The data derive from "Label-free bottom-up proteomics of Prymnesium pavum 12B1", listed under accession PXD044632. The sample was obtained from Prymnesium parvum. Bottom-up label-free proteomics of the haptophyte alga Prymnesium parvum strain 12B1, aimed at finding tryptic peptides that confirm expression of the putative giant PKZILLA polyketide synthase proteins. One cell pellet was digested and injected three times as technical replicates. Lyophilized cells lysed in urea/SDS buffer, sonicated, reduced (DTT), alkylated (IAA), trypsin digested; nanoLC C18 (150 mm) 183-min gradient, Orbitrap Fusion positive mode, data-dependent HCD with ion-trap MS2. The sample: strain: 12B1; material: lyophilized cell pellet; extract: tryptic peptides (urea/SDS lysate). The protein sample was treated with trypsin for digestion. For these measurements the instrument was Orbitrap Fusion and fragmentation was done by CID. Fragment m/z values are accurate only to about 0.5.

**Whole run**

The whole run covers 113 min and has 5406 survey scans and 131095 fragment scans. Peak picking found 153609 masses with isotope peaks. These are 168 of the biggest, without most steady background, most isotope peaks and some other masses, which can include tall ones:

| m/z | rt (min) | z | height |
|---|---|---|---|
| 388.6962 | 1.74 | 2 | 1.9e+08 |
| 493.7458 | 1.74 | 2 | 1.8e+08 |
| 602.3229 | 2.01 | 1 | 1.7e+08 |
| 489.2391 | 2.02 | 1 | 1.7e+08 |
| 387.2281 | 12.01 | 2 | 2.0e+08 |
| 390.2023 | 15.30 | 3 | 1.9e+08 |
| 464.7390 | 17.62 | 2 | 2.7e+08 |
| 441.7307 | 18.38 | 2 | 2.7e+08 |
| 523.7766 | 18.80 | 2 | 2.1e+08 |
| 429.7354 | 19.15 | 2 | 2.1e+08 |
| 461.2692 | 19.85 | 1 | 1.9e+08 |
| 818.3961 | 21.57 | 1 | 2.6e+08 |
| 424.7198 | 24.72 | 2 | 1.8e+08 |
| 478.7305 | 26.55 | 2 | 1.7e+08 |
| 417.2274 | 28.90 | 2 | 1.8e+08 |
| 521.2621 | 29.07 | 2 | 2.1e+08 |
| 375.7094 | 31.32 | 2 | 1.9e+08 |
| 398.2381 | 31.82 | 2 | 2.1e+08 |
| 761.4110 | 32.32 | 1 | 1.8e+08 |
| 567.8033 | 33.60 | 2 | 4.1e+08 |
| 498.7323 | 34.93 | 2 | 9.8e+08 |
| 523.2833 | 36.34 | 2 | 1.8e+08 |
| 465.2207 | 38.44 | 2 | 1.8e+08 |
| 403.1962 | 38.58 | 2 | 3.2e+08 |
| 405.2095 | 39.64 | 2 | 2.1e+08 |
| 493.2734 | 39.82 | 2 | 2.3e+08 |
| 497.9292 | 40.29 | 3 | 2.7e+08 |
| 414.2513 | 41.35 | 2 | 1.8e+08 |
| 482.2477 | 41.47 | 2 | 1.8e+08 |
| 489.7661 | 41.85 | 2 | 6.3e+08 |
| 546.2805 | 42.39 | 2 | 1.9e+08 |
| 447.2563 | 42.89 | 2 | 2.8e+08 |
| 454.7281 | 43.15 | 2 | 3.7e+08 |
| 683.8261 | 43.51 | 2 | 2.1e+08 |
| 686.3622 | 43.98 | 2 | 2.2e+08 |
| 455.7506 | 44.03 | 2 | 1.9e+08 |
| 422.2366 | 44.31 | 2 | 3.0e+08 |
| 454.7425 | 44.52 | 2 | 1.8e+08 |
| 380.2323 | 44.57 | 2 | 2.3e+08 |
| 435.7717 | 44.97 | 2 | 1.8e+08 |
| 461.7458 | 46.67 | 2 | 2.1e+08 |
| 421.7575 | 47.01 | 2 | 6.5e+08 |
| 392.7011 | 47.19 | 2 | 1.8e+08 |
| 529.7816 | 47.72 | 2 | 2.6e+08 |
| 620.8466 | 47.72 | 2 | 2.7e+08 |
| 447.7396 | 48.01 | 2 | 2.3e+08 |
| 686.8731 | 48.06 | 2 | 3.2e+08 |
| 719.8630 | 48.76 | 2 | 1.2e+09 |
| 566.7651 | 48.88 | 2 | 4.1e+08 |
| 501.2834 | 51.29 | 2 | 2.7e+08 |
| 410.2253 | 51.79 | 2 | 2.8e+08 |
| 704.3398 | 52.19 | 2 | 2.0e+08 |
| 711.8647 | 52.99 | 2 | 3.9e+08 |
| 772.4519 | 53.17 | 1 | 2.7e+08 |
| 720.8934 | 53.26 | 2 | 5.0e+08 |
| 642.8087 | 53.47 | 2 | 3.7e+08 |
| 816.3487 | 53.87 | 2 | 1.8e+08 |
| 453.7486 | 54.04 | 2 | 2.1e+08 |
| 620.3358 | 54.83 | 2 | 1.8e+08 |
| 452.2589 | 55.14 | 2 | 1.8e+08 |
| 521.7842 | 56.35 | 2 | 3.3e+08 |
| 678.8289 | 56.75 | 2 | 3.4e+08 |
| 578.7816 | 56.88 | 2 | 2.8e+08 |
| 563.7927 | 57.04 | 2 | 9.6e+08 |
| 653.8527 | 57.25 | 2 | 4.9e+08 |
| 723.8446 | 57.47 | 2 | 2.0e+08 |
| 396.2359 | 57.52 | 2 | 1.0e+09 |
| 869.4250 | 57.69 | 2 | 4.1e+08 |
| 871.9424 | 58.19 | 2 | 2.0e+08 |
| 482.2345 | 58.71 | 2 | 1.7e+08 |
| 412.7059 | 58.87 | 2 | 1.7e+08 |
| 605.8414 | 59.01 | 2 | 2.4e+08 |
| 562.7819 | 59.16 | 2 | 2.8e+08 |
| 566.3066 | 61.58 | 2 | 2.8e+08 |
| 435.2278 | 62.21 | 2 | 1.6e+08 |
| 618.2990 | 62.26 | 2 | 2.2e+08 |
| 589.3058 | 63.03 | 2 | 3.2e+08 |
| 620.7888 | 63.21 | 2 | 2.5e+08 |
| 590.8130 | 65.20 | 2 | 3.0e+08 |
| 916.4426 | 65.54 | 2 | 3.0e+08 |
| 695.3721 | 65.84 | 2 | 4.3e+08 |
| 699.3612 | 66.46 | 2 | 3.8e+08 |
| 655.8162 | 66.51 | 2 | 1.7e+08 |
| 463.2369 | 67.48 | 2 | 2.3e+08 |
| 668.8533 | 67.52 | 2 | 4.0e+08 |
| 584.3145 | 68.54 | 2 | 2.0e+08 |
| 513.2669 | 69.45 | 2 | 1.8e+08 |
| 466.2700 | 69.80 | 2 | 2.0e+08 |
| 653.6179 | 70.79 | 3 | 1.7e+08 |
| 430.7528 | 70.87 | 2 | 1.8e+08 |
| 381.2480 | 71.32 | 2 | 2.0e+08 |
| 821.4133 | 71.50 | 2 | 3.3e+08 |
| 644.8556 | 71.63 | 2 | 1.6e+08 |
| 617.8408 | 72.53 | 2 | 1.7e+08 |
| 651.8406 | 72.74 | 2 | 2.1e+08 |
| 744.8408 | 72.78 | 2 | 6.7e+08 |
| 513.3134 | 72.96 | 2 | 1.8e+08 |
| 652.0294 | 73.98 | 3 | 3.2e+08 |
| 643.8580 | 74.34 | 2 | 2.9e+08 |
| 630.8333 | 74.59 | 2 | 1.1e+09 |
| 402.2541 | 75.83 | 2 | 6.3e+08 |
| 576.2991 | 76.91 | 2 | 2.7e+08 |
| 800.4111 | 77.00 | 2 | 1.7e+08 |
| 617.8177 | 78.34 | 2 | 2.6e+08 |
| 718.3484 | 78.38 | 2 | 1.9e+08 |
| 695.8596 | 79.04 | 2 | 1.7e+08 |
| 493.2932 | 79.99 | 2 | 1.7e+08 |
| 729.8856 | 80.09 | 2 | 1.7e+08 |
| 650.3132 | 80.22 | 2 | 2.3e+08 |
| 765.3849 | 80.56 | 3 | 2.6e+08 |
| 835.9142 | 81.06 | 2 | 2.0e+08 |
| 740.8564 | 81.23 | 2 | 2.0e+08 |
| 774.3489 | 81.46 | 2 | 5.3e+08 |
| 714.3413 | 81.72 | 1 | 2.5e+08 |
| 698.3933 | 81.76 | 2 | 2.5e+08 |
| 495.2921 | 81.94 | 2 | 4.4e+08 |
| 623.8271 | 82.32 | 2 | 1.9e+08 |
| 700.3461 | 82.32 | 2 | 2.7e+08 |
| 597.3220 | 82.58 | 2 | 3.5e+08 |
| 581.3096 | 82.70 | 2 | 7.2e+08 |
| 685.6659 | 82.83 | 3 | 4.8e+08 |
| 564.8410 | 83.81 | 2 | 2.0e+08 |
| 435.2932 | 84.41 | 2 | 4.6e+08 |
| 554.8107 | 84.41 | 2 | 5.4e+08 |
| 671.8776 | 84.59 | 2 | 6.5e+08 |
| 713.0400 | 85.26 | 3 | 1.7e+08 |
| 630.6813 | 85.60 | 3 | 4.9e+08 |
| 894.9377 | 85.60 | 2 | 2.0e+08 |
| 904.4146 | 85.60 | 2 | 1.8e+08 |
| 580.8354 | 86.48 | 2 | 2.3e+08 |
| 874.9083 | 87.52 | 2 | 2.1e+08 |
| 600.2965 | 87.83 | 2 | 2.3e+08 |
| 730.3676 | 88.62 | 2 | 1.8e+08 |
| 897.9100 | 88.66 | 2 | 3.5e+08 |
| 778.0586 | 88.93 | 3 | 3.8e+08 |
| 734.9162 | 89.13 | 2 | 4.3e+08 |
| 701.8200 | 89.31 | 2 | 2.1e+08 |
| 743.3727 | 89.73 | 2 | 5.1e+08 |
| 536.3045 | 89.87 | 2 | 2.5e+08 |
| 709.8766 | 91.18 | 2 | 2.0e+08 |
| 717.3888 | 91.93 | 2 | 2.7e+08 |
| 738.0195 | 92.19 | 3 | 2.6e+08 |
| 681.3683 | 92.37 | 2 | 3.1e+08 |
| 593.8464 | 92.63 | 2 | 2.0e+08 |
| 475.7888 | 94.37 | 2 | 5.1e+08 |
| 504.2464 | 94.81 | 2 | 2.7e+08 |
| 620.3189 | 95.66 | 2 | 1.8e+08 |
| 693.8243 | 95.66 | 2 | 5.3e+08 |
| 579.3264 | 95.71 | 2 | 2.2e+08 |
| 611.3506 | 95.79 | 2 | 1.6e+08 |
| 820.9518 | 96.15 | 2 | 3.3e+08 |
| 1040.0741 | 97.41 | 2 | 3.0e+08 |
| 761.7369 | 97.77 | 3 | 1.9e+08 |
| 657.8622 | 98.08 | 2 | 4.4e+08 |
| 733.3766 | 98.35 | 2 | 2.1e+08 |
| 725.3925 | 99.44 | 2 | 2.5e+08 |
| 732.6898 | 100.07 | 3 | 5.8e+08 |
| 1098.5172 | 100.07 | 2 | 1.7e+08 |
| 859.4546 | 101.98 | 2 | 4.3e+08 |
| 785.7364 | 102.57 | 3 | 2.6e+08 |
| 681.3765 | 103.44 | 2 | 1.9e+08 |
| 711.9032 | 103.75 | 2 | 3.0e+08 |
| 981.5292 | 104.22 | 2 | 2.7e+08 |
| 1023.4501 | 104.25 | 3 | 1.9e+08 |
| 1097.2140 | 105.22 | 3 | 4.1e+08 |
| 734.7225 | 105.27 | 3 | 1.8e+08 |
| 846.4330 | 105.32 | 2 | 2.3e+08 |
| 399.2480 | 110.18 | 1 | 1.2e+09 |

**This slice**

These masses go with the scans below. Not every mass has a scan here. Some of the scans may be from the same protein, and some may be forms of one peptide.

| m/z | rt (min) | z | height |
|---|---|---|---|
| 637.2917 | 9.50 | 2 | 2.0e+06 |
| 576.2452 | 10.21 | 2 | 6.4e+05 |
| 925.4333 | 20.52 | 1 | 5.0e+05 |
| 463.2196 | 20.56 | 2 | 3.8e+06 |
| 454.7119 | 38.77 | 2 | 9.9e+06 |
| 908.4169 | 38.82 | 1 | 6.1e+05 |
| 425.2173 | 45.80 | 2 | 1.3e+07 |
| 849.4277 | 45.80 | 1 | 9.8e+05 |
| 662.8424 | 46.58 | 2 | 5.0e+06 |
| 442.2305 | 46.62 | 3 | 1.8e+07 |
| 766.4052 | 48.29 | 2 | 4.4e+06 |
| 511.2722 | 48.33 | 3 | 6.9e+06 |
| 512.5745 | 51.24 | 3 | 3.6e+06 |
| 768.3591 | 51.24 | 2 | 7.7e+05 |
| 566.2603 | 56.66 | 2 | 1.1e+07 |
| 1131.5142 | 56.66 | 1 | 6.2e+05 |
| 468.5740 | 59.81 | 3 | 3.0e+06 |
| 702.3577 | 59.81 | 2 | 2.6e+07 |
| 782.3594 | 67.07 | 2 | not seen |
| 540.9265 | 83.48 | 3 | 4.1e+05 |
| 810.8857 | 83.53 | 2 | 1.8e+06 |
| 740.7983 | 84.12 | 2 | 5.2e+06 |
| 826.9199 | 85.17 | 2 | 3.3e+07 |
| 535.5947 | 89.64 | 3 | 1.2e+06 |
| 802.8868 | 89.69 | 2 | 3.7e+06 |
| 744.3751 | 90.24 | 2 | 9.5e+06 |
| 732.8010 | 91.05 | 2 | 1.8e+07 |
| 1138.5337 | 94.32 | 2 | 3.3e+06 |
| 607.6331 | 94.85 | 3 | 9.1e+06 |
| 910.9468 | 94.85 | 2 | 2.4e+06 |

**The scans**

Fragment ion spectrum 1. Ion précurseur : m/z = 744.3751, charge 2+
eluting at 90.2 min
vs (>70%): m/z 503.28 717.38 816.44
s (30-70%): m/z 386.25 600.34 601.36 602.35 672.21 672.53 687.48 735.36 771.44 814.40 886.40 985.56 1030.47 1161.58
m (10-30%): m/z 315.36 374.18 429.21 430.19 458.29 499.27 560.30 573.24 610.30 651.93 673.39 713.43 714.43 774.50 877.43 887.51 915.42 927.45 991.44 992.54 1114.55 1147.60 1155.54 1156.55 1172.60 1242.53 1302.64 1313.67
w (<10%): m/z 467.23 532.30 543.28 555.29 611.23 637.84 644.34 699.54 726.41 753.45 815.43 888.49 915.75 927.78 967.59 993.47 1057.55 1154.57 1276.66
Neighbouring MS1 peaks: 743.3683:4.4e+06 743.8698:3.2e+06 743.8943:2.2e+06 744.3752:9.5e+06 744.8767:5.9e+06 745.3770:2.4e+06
Sequence: GGVIMDVVDVEQAR (99%)
Source protein: pyridoxal 5'-phosphate synthase (glutamine hydrolyzing) (AB1Y20_006177, A0AB34J3T8)
Fragment annotation: 374.18 y(3) | 503.28 y(4) | 602.35 y(5) | 717.38 y(6) | 816.44 y(7) | 915.42 y(8) | 1030.47 y(9) | 1161.58 y(10) | 637.84 y(11)^2 | 687.48 y(12)^2 | 458.29 b(5) | 573.24 b(6) | 672.21 b(7) | 771.44 b(8) | 886.40 b(9) | 985.56 b(10) | 1114.55 b(11) | 1242.53 b(12) | 1313.67 b(13) | 699.54 y(6)-H2O | 555.29 b(6)-H2O | 753.45 b(8)-H2O | 967.59 b(10)-H2O | 430.19 a(5) | 644.34 a(7) | 735.36 precursor-H2O^2

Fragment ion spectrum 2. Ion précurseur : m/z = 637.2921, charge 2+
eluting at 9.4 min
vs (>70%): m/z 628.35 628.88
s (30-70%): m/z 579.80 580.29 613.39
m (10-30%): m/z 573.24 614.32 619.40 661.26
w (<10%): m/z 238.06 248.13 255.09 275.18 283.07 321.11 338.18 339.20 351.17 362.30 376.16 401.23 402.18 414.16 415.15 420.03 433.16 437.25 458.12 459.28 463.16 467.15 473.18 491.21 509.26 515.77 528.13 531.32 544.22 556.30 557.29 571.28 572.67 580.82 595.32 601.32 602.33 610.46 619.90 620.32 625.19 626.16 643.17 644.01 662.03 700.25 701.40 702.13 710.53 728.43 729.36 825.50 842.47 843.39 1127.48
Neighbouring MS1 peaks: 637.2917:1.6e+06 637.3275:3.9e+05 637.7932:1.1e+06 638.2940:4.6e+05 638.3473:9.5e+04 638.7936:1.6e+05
Sequence: EGGGMNDGPPSKK (99%)
Source protein: pyridoxal 5'-phosphate synthase (glutamine hydrolyzing) (AB1Y20_006177, A0AB34J3T8)
Fragment annotation: 362.30 y(3) | 459.28 y(4) | 556.30 y(5) | 613.39 y(6) | 728.43 y(7) | 842.47 y(8) | 515.77 y(10)^2 | 573.24 y(12)^2 | 661.26 b(7) | 1127.48 b(12) | 595.32 y(6)-H2O | 283.07 b(4)-H2O | 414.16 b(5)-H2O | 643.17 b(7)-H2O | 628.35 precursor-H2O^2 | 415.15 b(5)-H2O+i | 557.29 y(5)+i | 614.32 y(6)+i | 644.01 b(7)-H2O+i | 729.36 y(7)+i | 843.39 y(8)+i

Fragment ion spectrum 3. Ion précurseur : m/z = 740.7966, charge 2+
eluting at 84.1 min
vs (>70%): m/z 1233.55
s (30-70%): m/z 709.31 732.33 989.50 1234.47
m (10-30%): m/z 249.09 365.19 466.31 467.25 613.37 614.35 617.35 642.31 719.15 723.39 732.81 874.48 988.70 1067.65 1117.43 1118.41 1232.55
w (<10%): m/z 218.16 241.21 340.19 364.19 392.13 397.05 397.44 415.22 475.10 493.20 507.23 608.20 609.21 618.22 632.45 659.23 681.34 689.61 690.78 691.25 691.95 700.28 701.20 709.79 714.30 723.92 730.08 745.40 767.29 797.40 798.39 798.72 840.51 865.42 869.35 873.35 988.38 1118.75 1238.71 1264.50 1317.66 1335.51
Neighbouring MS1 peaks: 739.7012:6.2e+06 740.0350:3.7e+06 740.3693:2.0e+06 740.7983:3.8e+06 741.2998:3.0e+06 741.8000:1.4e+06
Sequence: TM[+15.9949]DEDEMFTFAK (99%)
Source protein: pyridoxal 5'-phosphate synthase (glutamine hydrolyzing) (AB1Y20_006177, A0AB34J3T8)
Fragment annotation: 218.16 y(2) | 365.19 y(3) | 466.31 y(4) | 613.37 y(5) | 873.35 y(7) | 988.38 y(8) | 1117.43 y(9) | 1232.55 y(10) | 249.09 b(2) | 364.19 b(3) | 493.20 b(4) | 608.20 b(5) | 681.34 y(11)-H2O^2 | 475.10 b(4)-H2O | 719.15 b(6)-H2O

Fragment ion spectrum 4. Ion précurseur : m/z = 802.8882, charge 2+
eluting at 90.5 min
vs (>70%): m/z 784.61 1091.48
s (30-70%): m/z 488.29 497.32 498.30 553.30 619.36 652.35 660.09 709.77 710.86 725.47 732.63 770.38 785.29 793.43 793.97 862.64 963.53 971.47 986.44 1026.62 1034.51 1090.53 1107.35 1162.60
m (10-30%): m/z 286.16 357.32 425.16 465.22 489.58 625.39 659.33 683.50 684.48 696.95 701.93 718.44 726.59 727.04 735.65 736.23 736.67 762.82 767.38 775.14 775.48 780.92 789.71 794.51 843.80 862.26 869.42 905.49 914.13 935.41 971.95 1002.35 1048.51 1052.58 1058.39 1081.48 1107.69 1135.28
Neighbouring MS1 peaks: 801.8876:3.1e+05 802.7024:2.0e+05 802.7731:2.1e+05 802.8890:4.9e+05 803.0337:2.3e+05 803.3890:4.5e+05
Sequence: IAEEAGAC[+57.0215]AIMALER (99%)
Source protein: pyridoxal 5'-phosphate synthase (glutamine hydrolyzing) (AB1Y20_006177, A0AB34J3T8)
Fragment annotation: 488.29 y(4) | 619.36 y(5) | 963.53 y(8) | 1034.51 y(9) | 1091.48 y(10) | 1162.60 y(11) | 986.44 b(10) | 425.16 b(4)-H2O | 553.30 b(6)-H2O | 286.16 a(3) or y(2)-H2O | 793.97 precursor-H2O^2

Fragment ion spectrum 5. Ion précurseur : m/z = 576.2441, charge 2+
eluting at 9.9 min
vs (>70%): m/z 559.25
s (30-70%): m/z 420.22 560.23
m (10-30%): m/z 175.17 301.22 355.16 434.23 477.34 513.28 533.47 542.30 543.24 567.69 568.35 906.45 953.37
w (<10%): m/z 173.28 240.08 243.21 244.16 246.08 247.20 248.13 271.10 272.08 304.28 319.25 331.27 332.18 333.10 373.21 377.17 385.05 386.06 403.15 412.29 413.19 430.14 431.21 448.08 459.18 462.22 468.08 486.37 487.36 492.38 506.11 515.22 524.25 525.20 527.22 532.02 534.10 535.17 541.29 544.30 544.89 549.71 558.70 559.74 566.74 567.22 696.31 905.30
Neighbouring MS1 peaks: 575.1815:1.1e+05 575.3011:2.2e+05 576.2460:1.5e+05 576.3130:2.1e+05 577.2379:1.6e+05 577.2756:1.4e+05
Sequence: VM[+15.9949]GDSSPEADK (95%)
Source protein: Thioredoxin domain-containing protein (AB1Y20_008236, A0AB34IWA8)
Fragment annotation: 462.22 y(4) | 559.25 y(5) | 905.30 y(9) | 247.20 b(2) | 304.28 b(3) | 506.11 b(5) | 541.29 y(5)-H2O | 542.30 y(5)-NH3 | 567.22 precursor-H2O^2

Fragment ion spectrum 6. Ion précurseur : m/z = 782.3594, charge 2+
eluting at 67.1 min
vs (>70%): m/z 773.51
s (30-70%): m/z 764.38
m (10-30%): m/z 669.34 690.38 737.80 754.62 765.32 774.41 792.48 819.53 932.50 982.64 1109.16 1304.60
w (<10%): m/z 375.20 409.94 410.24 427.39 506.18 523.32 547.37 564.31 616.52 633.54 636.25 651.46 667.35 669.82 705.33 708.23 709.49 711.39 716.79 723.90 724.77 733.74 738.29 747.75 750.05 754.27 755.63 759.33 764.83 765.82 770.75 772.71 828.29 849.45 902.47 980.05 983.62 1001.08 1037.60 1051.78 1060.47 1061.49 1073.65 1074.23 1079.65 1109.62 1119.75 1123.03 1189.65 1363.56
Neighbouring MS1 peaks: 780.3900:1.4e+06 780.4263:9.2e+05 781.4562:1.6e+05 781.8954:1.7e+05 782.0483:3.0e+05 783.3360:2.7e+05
Sequence: MQDEGTEEEALALK (90%)
Source protein: Uncharacterized protein (AB1Y20_009840, A0AB34K5P9)
Fragment annotation: 1060.47 y(10) | 1189.65 y(11) | 375.20 b(3) | 427.39 y(4)-NH3 | 1304.60 b(12) or y(12)

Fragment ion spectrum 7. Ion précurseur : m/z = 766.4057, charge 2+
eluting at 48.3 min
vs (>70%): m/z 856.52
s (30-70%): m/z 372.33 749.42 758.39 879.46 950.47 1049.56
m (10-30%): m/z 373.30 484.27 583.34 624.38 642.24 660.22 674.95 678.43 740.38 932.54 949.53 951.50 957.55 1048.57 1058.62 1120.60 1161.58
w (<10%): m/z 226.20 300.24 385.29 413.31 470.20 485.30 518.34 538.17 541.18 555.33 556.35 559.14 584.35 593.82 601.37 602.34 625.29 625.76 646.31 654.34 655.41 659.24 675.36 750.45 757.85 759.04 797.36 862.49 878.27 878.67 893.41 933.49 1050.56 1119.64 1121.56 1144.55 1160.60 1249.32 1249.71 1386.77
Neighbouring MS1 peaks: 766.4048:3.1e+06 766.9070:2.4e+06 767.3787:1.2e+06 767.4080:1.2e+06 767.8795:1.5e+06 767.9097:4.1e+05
Sequence: AIVEAVANYNDPKK (99%)
Source protein: pyridoxal 5'-phosphate synthase (glutamine hydrolyzing) (AB1Y20_006177, A0AB34J3T8)
Fragment annotation: 372.33 y(3) | 601.37 y(5) | 949.53 y(8) | 1048.57 y(9) | 1119.64 y(10) | 413.31 b(4) | 484.27 b(5) | 583.34 b(6) | 654.34 b(7) | 1160.60 b(11) | 470.20 y(4)-NH3 | 932.54 y(8)-NH3 | 385.29 a(4) | 555.33 a(6) | 758.39 precursor-NH3^2 | 485.30 b(5)+i | 933.49 y(8)-NH3+i

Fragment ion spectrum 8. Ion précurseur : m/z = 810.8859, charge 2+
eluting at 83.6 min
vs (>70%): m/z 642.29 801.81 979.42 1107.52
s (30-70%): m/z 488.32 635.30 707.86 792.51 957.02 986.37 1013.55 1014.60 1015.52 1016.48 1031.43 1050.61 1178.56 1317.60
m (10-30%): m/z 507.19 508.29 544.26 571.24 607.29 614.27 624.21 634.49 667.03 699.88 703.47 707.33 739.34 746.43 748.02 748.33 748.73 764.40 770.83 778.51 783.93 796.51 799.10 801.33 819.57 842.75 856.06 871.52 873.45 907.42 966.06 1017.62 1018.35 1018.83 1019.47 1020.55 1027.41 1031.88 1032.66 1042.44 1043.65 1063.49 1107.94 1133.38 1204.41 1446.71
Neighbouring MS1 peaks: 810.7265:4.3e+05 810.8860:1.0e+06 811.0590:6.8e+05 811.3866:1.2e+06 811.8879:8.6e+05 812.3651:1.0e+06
Compared with scan 4, this peptide measures about 16.00 Da heavier. Shared peaks include scan 4's b(10) and y(4). Shifted by that mass: that scan's y(5) to 635.30, y(8) to 979.42, y(9) to 1050.61, y(10) to 1107.52, y(11) to 1178.56.
Sequence: IAEEAGAC[+57.0215]AIM[+15.9949]ALER (99%)
Source protein: pyridoxal 5'-phosphate synthase (glutamine hydrolyzing) (AB1Y20_006177, A0AB34J3T8)
Fragment annotation: 488.32 y(4) | 635.30 y(5) | 748.33 y(6) | 819.57 y(7) | 979.42 y(8) | 1050.61 y(9) | 1107.52 y(10) | 1178.56 y(11) | 571.24 b(6) | 642.29 b(7) | 873.45 b(9) | 986.37 b(10) | 1133.38 b(11) | 1204.41 b(12) | 1317.60 b(13) | 1446.71 b(14) | 624.21 b(7)-H2O | 614.27 a(7) | 801.81 precursor-H2O^2

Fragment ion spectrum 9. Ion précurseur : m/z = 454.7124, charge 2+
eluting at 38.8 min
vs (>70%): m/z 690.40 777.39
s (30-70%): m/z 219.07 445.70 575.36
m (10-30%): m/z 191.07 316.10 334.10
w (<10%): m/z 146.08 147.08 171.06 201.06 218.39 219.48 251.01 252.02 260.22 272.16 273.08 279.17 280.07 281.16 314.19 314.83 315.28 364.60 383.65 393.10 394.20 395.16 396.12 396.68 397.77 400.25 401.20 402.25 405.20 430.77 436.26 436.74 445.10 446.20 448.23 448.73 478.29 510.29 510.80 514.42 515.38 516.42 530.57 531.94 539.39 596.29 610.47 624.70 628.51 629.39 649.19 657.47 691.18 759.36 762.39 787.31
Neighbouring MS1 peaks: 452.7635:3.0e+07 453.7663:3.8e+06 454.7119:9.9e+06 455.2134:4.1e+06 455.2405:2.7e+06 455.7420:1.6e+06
Sequence: MSDPSMIK (99%)
Source protein: pyridoxal 5'-phosphate synthase (glutamine hydrolyzing) (AB1Y20_006177, A0AB34J3T8)
Fragment annotation: 147.08 y(1) | 260.22 y(2) | 478.29 y(4) | 575.36 y(5) | 690.40 y(6) | 777.39 y(7) | 219.07 b(2) | 334.10 b(3) | 649.19 b(6) | 762.39 b(7) | 759.36 y(7)-H2O | 201.06 b(2)-H2O | 316.10 b(3)-H2O | 191.07 a(2) | 445.70 precursor-H2O^2

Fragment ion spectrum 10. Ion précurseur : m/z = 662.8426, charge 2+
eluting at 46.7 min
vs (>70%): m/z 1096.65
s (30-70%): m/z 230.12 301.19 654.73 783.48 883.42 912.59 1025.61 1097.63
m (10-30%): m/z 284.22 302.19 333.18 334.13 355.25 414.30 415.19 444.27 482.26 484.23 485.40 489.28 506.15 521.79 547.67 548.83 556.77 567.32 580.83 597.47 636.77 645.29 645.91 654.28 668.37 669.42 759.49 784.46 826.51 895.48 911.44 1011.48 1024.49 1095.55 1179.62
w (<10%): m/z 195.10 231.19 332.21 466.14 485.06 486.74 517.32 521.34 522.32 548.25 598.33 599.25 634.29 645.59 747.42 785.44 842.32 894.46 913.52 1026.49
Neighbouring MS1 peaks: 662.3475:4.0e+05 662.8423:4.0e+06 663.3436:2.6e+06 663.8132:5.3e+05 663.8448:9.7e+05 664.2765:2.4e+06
Sequence: TQALQDAIEAHK (99%)
Source protein: Thioredoxin domain-containing protein (AB1Y20_008236, A0AB34IWA8)
Fragment annotation: 284.22 y(2) | 355.25 y(3) | 484.23 y(4) | 597.47 y(5) | 668.37 y(6) | 783.48 y(7) | 911.44 y(8) | 1095.55 y(10) | 230.12 b(2) | 301.19 b(3) | 414.30 b(4) | 521.34 b(10)^2 | 894.46 y(8)-NH3 | 1024.49 y(9) or b(10)-NH3 | 654.73 precursor-NH3^2 | 485.06 y(4)+i

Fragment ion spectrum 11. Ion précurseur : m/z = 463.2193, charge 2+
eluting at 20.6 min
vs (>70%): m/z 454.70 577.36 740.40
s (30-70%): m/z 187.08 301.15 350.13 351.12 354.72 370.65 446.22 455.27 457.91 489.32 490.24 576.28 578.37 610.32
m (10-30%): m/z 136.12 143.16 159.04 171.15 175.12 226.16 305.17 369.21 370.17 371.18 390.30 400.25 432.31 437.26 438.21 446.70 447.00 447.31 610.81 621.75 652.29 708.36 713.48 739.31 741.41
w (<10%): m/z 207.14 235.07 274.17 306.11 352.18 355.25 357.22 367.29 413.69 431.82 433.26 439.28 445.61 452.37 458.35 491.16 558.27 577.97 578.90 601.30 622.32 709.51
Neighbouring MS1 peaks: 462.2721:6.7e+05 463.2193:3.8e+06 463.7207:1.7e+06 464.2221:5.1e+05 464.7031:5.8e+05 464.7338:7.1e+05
Sequence: DAYSGGTVR (99%)
Source protein: Proteasome subunit beta (AB1Y20_021105, A0AB34JJ72)
Fragment annotation: 175.12 y(1) | 274.17 y(2) | 432.31 y(4) | 489.32 y(5) | 576.28 y(6) | 739.31 y(7) | 370.65 y(7)^2 | 187.08 b(2) | 350.13 b(3) | 437.26 b(4) | 652.29 b(7) | 357.22 y(3)-H2O | 558.27 y(6)-H2O | 159.04 a(2) | 136.12 immonium Y

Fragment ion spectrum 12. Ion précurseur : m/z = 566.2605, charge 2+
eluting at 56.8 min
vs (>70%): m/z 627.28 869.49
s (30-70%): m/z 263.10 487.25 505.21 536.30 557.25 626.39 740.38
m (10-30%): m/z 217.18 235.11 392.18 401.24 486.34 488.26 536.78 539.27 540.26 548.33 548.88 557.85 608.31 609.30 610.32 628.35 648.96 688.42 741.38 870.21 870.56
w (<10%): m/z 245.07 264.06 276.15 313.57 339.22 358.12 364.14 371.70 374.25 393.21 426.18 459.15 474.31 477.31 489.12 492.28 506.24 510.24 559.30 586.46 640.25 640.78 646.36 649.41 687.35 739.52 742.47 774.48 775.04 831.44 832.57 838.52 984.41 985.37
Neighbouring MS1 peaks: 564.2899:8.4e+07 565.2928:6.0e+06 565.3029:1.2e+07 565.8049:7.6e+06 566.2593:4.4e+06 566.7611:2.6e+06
Sequence: FDELSETYK (99%)
Source protein: Thioredoxin domain-containing protein (AB1Y20_008236, A0AB34IWA8)
Fragment annotation: 540.26 y(4) | 627.28 y(5) | 740.38 y(6) | 869.49 y(7) | 984.41 y(8) | 263.10 b(2) | 392.18 b(3) | 505.21 b(4) | 985.37 b(8) | 610.32 y(5)-NH3 | 245.07 b(2)-H2O | 374.25 b(3)-H2O | 487.25 b(4)-H2O | 235.11 a(2) | 364.14 a(3) | 477.31 a(4) | 557.25 precursor-H2O^2 | 506.24 b(4)+i | 628.35 y(5)+i | 741.38 y(6)+i

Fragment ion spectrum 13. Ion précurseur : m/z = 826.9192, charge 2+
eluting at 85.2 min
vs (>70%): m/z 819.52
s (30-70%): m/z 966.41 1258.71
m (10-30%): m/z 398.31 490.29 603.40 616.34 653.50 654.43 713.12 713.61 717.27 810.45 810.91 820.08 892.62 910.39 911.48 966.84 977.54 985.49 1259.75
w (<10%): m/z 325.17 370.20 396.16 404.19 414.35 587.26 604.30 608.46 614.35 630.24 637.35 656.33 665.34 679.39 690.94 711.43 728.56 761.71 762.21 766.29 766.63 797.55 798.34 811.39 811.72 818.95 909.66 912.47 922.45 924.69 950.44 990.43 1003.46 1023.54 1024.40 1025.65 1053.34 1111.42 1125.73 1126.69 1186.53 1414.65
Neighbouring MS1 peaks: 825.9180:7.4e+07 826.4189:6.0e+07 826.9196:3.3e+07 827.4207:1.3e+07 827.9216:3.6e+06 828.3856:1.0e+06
Sequence: unassigned

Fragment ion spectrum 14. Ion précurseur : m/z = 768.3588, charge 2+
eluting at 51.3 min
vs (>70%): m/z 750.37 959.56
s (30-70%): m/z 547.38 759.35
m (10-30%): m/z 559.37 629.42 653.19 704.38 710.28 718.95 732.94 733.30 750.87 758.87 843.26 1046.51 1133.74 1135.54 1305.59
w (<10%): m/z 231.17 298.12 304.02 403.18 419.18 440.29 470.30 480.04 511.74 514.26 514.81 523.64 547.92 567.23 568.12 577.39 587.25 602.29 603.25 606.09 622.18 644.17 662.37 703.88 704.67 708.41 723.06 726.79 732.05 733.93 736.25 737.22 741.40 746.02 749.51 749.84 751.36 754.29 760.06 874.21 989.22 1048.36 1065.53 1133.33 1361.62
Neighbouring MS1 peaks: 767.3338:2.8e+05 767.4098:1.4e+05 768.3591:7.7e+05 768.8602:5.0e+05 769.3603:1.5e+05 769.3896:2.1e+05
Sequence: VMGDSSPEADKLMR (99%)
Source protein: Thioredoxin domain-containing protein (AB1Y20_008236, A0AB34IWA8)
Fragment annotation: 419.18 y(3) | 547.38 y(4) | 662.37 y(5) | 733.30 y(6) | 959.56 y(8) | 1046.51 y(9) | 1133.74 y(10) | 567.23 y(10)^2 | 1305.59 y(12) | 653.19 y(12)^2 | 718.95 y(13)^2 | 231.17 b(2) | 403.18 b(4) | 577.39 b(6) | 874.21 b(9) | 989.22 b(10) | 1361.62 b(13) | 514.81 y(9)-H2O^2 | 559.37 b(11)^2 or b(6)-H2O | 759.35 precursor-H2O^2

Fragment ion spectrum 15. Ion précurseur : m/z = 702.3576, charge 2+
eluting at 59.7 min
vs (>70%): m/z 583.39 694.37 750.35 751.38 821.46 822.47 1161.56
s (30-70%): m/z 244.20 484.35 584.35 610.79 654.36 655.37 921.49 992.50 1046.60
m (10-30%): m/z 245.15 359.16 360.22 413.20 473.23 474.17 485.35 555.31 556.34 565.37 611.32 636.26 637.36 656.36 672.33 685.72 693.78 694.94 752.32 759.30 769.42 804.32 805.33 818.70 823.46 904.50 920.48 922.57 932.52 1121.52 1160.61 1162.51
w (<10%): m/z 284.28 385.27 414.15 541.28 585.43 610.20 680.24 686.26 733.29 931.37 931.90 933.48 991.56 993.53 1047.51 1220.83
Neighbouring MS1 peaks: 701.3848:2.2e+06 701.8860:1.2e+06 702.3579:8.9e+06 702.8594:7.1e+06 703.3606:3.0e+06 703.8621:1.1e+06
Against scan 7, the neutral mass is about 128.10 Da lighter. Recurring here: that scan's b(4), b(5), b(6), b(7) and b(11). Shifted by that mass: that scan's y(3) to 244.20 (y(2) here), y(5) to 473.23 (y(4) here), y(8) to 821.46 (y(7) here), y(9) to 920.48 (y(8) here), y(10) to 991.56 (y(9) here).
Sequence: AIVEAVANYNDPK (99%)
Source protein: pyridoxal 5'-phosphate synthase (glutamine hydrolyzing) (AB1Y20_006177, A0AB34J3T8)
Fragment annotation: 244.20 y(2) | 359.16 y(3) | 473.23 y(4) | 636.26 y(5) | 750.35 y(6) | 821.46 y(7) | 920.48 y(8) | 991.56 y(9) | 610.79 y(11)^2 | 284.28 b(3) | 413.20 b(4) | 484.35 b(5) | 583.39 b(6) | 654.36 b(7) | 931.37 b(9) | 1160.61 b(11) | 733.29 y(6)-NH3 | 565.37 b(6)-H2O | 385.27 a(4)

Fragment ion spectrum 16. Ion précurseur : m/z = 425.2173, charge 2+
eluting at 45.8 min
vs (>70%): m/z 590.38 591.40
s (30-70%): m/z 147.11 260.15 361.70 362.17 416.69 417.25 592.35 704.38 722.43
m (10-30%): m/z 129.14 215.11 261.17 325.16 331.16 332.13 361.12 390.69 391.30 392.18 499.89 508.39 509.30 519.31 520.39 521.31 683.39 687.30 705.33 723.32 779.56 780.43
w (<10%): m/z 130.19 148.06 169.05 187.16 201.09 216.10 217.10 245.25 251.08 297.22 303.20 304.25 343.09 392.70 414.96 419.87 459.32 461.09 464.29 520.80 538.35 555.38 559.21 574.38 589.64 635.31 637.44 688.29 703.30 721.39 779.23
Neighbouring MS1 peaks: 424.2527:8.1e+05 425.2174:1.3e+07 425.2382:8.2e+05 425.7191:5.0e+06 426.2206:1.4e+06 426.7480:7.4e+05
Sequence: AGMAQMLK (99%)
Source protein: pyridoxal 5'-phosphate synthase (glutamine hydrolyzing) (AB1Y20_006177, A0AB34J3T8)
Fragment annotation: 147.11 y(1) | 391.30 y(3) | 519.31 y(4) | 590.38 y(5) | 721.39 y(6) | 129.14 b(2) | 331.16 b(4) | 459.32 b(5) | 703.30 b(7) | 303.20 a(4) | 260.15 b(3) or y(2) | 416.69 precursor-H2O^2

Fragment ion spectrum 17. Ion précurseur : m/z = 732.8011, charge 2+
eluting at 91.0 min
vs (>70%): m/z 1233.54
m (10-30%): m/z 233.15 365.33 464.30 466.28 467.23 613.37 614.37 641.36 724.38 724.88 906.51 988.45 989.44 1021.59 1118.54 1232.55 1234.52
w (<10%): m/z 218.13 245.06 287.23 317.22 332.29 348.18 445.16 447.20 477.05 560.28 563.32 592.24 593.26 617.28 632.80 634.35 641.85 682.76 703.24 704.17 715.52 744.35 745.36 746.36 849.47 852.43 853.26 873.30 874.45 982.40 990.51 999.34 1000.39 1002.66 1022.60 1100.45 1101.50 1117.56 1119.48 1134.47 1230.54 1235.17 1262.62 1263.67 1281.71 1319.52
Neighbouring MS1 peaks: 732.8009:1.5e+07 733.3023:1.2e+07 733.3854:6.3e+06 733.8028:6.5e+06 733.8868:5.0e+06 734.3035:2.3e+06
Compared with scan 3, the neutral mass is about 15.99 Da lighter. Recurring here: that scan's y(2), y(3), y(4), y(5), y(8), y(9) and y(10). Moved by the same mass: that scan's b(2) to 233.15, b(4) to 477.05, b(5) to 592.24.
Sequence: TMDEDEMFTFAK (99%)
Source protein: pyridoxal 5'-phosphate synthase (glutamine hydrolyzing) (AB1Y20_006177, A0AB34J3T8)
Fragment annotation: 218.13 y(2) | 365.33 y(3) | 466.28 y(4) | 613.37 y(5) | 744.35 y(6) | 988.45 y(8) | 1117.56 y(9) | 1232.55 y(10) | 233.15 b(2) | 477.05 b(4) | 592.24 b(5) | 852.43 b(7) | 999.34 b(8) | 703.24 b(6)-H2O | 853.26 b(7)+i

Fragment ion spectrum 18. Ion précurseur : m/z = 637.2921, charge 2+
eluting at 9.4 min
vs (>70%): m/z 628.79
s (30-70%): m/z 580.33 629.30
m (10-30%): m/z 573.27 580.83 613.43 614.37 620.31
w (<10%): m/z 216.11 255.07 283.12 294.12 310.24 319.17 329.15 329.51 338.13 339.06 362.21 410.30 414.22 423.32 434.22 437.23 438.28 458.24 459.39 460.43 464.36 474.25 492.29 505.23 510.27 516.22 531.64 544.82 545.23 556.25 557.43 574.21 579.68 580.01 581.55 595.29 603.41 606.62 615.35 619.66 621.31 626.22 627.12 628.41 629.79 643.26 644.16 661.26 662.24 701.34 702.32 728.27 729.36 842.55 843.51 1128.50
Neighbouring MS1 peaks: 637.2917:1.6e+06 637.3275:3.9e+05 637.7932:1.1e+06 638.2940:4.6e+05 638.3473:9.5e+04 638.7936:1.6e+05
The same precursor as scan 2 and at about the same time. The peaks in common include scan 2's b(7), y(3), y(5), y(6), y(8) and y(12)^2.
Sequence: EGGGMNDGPPSKK (99%)
Source protein: pyridoxal 5'-phosphate synthase (glutamine hydrolyzing) (AB1Y20_006177, A0AB34J3T8)
Fragment annotation: 362.21 y(3) | 556.25 y(5) | 613.43 y(6) | 842.55 y(8) | 573.27 y(12)^2 | 661.26 b(7) | 595.29 y(6)-H2O | 283.12 b(4)-H2O | 414.22 b(5)-H2O | 643.26 b(7)-H2O | 701.34 b(8)-NH3 | 216.11 a(3) | 628.41 precursor-H2O^2

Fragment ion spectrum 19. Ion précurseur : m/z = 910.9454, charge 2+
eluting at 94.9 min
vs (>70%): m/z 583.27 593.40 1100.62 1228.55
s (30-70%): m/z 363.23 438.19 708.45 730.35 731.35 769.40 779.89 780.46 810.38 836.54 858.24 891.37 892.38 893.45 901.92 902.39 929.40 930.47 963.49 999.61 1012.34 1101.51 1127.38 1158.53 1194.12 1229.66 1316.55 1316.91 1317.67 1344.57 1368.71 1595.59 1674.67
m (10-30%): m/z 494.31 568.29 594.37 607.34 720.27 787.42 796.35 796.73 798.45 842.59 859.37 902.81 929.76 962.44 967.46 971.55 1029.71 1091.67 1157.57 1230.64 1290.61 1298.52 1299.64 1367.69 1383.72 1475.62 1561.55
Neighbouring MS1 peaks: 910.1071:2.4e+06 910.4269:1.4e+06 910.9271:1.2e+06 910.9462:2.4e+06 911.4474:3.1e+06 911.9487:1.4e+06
Against scan 12, the neutral mass is about 689.37 Da heavier. Shifted by that mass: scan 12's b(8) to 1674.67 (b(14) here), y(4) to 1229.66 (y(10) here), y(5) to 1316.55 (y(11) here).
Sequence: FDELSETYKDVSFLK (99%)
Source protein: Thioredoxin domain-containing protein (AB1Y20_008236, A0AB34IWA8)
Fragment annotation: 494.31 y(4) | 593.40 y(5) | 708.45 y(6) | 836.54 y(7) | 999.61 y(8) | 1100.62 y(9) | 1229.66 y(10) | 1316.55 y(11) | 779.89 y(13)^2 | 1228.55 b(10) | 1674.67 b(14) | 967.46 b(8)-H2O | 1299.64 y(11)-NH3 or a(11) | 901.92 precursor-H2O^2 | 594.37 y(5)+i | 1101.51 y(9)+i | 1230.64 y(10)+i

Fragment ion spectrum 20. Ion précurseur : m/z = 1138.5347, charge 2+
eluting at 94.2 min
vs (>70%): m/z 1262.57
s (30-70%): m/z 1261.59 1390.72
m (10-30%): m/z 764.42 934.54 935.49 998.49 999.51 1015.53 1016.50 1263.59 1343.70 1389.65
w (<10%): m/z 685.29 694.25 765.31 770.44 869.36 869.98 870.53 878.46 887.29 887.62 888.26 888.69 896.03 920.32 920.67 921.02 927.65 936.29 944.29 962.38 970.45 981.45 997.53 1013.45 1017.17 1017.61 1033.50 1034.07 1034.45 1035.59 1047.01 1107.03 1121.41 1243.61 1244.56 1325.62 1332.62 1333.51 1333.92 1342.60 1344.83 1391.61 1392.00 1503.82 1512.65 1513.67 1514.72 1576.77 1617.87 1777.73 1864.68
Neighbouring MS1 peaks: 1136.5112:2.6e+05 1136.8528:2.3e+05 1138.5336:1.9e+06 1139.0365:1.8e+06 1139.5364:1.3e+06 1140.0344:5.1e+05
Sequence: LAEVSC[+57.0215]NLGAPMVGINC[+57.0215]DDLK (90%)
Source protein: pyridoxal 5'-phosphate synthase (glutamine hydrolyzing) (AB1Y20_006177, A0AB34J3T8)
Fragment annotation: 764.42 y(6) | 934.54 y(8) | 1033.50 y(9) | 1261.59 y(11) | 1332.62 y(12) | 1389.65 y(13) | 1015.53 b(10) | 1342.60 b(13) | 1512.65 b(15) | 1244.56 y(11)-NH3 | 869.36 b(8)-H2O | 870.53 b(8)-NH3 | 997.53 b(10)-H2O | 998.49 b(10)-NH3 | 1325.62 b(13)-NH3 | 765.31 y(6)+i | 999.51 b(10)-NH3+i

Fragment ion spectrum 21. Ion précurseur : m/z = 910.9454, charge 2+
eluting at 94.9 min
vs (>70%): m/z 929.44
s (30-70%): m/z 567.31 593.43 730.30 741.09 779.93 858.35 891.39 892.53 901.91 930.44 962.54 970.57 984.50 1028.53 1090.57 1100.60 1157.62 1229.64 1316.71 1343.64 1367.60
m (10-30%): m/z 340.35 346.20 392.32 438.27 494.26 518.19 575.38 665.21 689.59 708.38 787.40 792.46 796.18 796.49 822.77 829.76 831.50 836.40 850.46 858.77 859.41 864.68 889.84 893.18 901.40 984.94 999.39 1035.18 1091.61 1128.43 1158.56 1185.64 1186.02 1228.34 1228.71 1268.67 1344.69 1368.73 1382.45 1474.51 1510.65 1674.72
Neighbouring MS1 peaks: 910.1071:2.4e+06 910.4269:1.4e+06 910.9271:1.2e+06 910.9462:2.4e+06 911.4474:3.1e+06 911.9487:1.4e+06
The same precursor as scan 19 and at about the same time. Shared peaks include that scan's y(4), y(5), y(6), y(7), y(9), y(10), y(11) and y(13)^2.
Sequence: FDELSETYKDVSFLK (99%)
Source protein: Thioredoxin domain-containing protein (AB1Y20_008236, A0AB34IWA8)
Fragment annotation: 494.26 y(4) | 593.43 y(5) | 708.38 y(6) | 836.40 y(7) | 1100.60 y(9) | 1229.64 y(10) | 1316.71 y(11) | 779.93 y(13)^2 | 1674.72 b(14) | 575.38 y(5)-H2O | 901.91 precursor-H2O^2

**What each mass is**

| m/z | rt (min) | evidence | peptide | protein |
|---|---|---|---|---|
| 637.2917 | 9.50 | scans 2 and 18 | EGGGMNDGPPSKK | pyridoxal 5'-phosphate synthase (glutamine hydrolyzing) (A0AB34J3T8) |
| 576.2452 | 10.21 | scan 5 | VM[+15.9949]GDSSPEADK | Thioredoxin domain-containing protein (A0AB34IWA8) |
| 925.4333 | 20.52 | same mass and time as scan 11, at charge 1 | DAYSGGTVR | Proteasome subunit beta (A0AB34JJ72) |
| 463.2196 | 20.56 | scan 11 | DAYSGGTVR | Proteasome subunit beta (A0AB34JJ72) |
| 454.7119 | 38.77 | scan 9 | MSDPSMIK | pyridoxal 5'-phosphate synthase (glutamine hydrolyzing) (A0AB34J3T8) |
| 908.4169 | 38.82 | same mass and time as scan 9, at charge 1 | MSDPSMIK | pyridoxal 5'-phosphate synthase (glutamine hydrolyzing) (A0AB34J3T8) |
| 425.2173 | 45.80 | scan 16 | AGMAQMLK | pyridoxal 5'-phosphate synthase (glutamine hydrolyzing) (A0AB34J3T8) |
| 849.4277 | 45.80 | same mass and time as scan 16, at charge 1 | AGMAQMLK | pyridoxal 5'-phosphate synthase (glutamine hydrolyzing) (A0AB34J3T8) |
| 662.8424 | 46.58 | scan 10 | TQALQDAIEAHK | Thioredoxin domain-containing protein (A0AB34IWA8) |
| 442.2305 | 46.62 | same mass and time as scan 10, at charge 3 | TQALQDAIEAHK | Thioredoxin domain-containing protein (A0AB34IWA8) |
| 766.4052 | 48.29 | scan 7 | AIVEAVANYNDPKK | pyridoxal 5'-phosphate synthase (glutamine hydrolyzing) (A0AB34J3T8) |
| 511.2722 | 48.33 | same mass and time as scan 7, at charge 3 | AIVEAVANYNDPKK | pyridoxal 5'-phosphate synthase (glutamine hydrolyzing) (A0AB34J3T8) |
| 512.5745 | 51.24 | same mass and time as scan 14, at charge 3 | VMGDSSPEADKLMR | Thioredoxin domain-containing protein (A0AB34IWA8) |
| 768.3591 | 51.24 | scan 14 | VMGDSSPEADKLMR | Thioredoxin domain-containing protein (A0AB34IWA8) |
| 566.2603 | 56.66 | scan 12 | FDELSETYK | Thioredoxin domain-containing protein (A0AB34IWA8) |
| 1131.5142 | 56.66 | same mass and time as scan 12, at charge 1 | FDELSETYK | Thioredoxin domain-containing protein (A0AB34IWA8) |
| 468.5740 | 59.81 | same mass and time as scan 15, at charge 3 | AIVEAVANYNDPK | pyridoxal 5'-phosphate synthase (glutamine hydrolyzing) (A0AB34J3T8) |
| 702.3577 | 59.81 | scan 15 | AIVEAVANYNDPK | pyridoxal 5'-phosphate synthase (glutamine hydrolyzing) (A0AB34J3T8) |
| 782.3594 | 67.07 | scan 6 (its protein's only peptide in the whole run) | MQDEGTEEEALALK | Uncharacterized protein (A0AB34K5P9) (rests on one peptide) |
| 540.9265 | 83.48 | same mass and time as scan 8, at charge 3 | IAEEAGAC[+57.0215]AIM[+15.9949]ALER | pyridoxal 5'-phosphate synthase (glutamine hydrolyzing) (A0AB34J3T8) |
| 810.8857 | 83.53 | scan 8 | IAEEAGAC[+57.0215]AIM[+15.9949]ALER | pyridoxal 5'-phosphate synthase (glutamine hydrolyzing) (A0AB34J3T8) |
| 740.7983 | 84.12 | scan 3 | TM[+15.9949]DEDEMFTFAK | pyridoxal 5'-phosphate synthase (glutamine hydrolyzing) (A0AB34J3T8) |
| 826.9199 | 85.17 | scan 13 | no label | - |
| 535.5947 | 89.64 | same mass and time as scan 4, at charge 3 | IAEEAGAC[+57.0215]AIMALER | pyridoxal 5'-phosphate synthase (glutamine hydrolyzing) (A0AB34J3T8) |
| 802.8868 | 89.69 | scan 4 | IAEEAGAC[+57.0215]AIMALER | pyridoxal 5'-phosphate synthase (glutamine hydrolyzing) (A0AB34J3T8) |
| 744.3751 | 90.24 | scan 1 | GGVIMDVVDVEQAR | pyridoxal 5'-phosphate synthase (glutamine hydrolyzing) (A0AB34J3T8) |
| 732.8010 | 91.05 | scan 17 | TMDEDEMFTFAK | pyridoxal 5'-phosphate synthase (glutamine hydrolyzing) (A0AB34J3T8) |
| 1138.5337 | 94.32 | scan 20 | LAEVSC[+57.0215]NLGAPMVGINC[+57.0215]DDLK | pyridoxal 5'-phosphate synthase (glutamine hydrolyzing) (A0AB34J3T8) |
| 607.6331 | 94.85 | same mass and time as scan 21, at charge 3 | FDELSETYKDVSFLK | Thioredoxin domain-containing protein (A0AB34IWA8) |
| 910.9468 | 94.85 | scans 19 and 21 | FDELSETYKDVSFLK | Thioredoxin domain-containing protein (A0AB34IWA8) |

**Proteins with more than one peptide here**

- Scans 1, 2, 3, 4, 7, 8, 9, 15, 16, 17, 18 and 20: 9 peptides of pyridoxal 5'-phosphate synthase (glutamine hydrolyzing) (AB1Y20_006177, A0AB34J3T8). These scans cover residues 29-65, 79-86, 194-205, 268-302 and 309-321 of its 328 residues.
- Scans 5, 10, 12, 14, 19 and 21: 5 peptides of Thioredoxin domain-containing protein (AB1Y20_008236, A0AB34IWA8). These scans cover residues 92-120 and 147-158 of its 158 residues.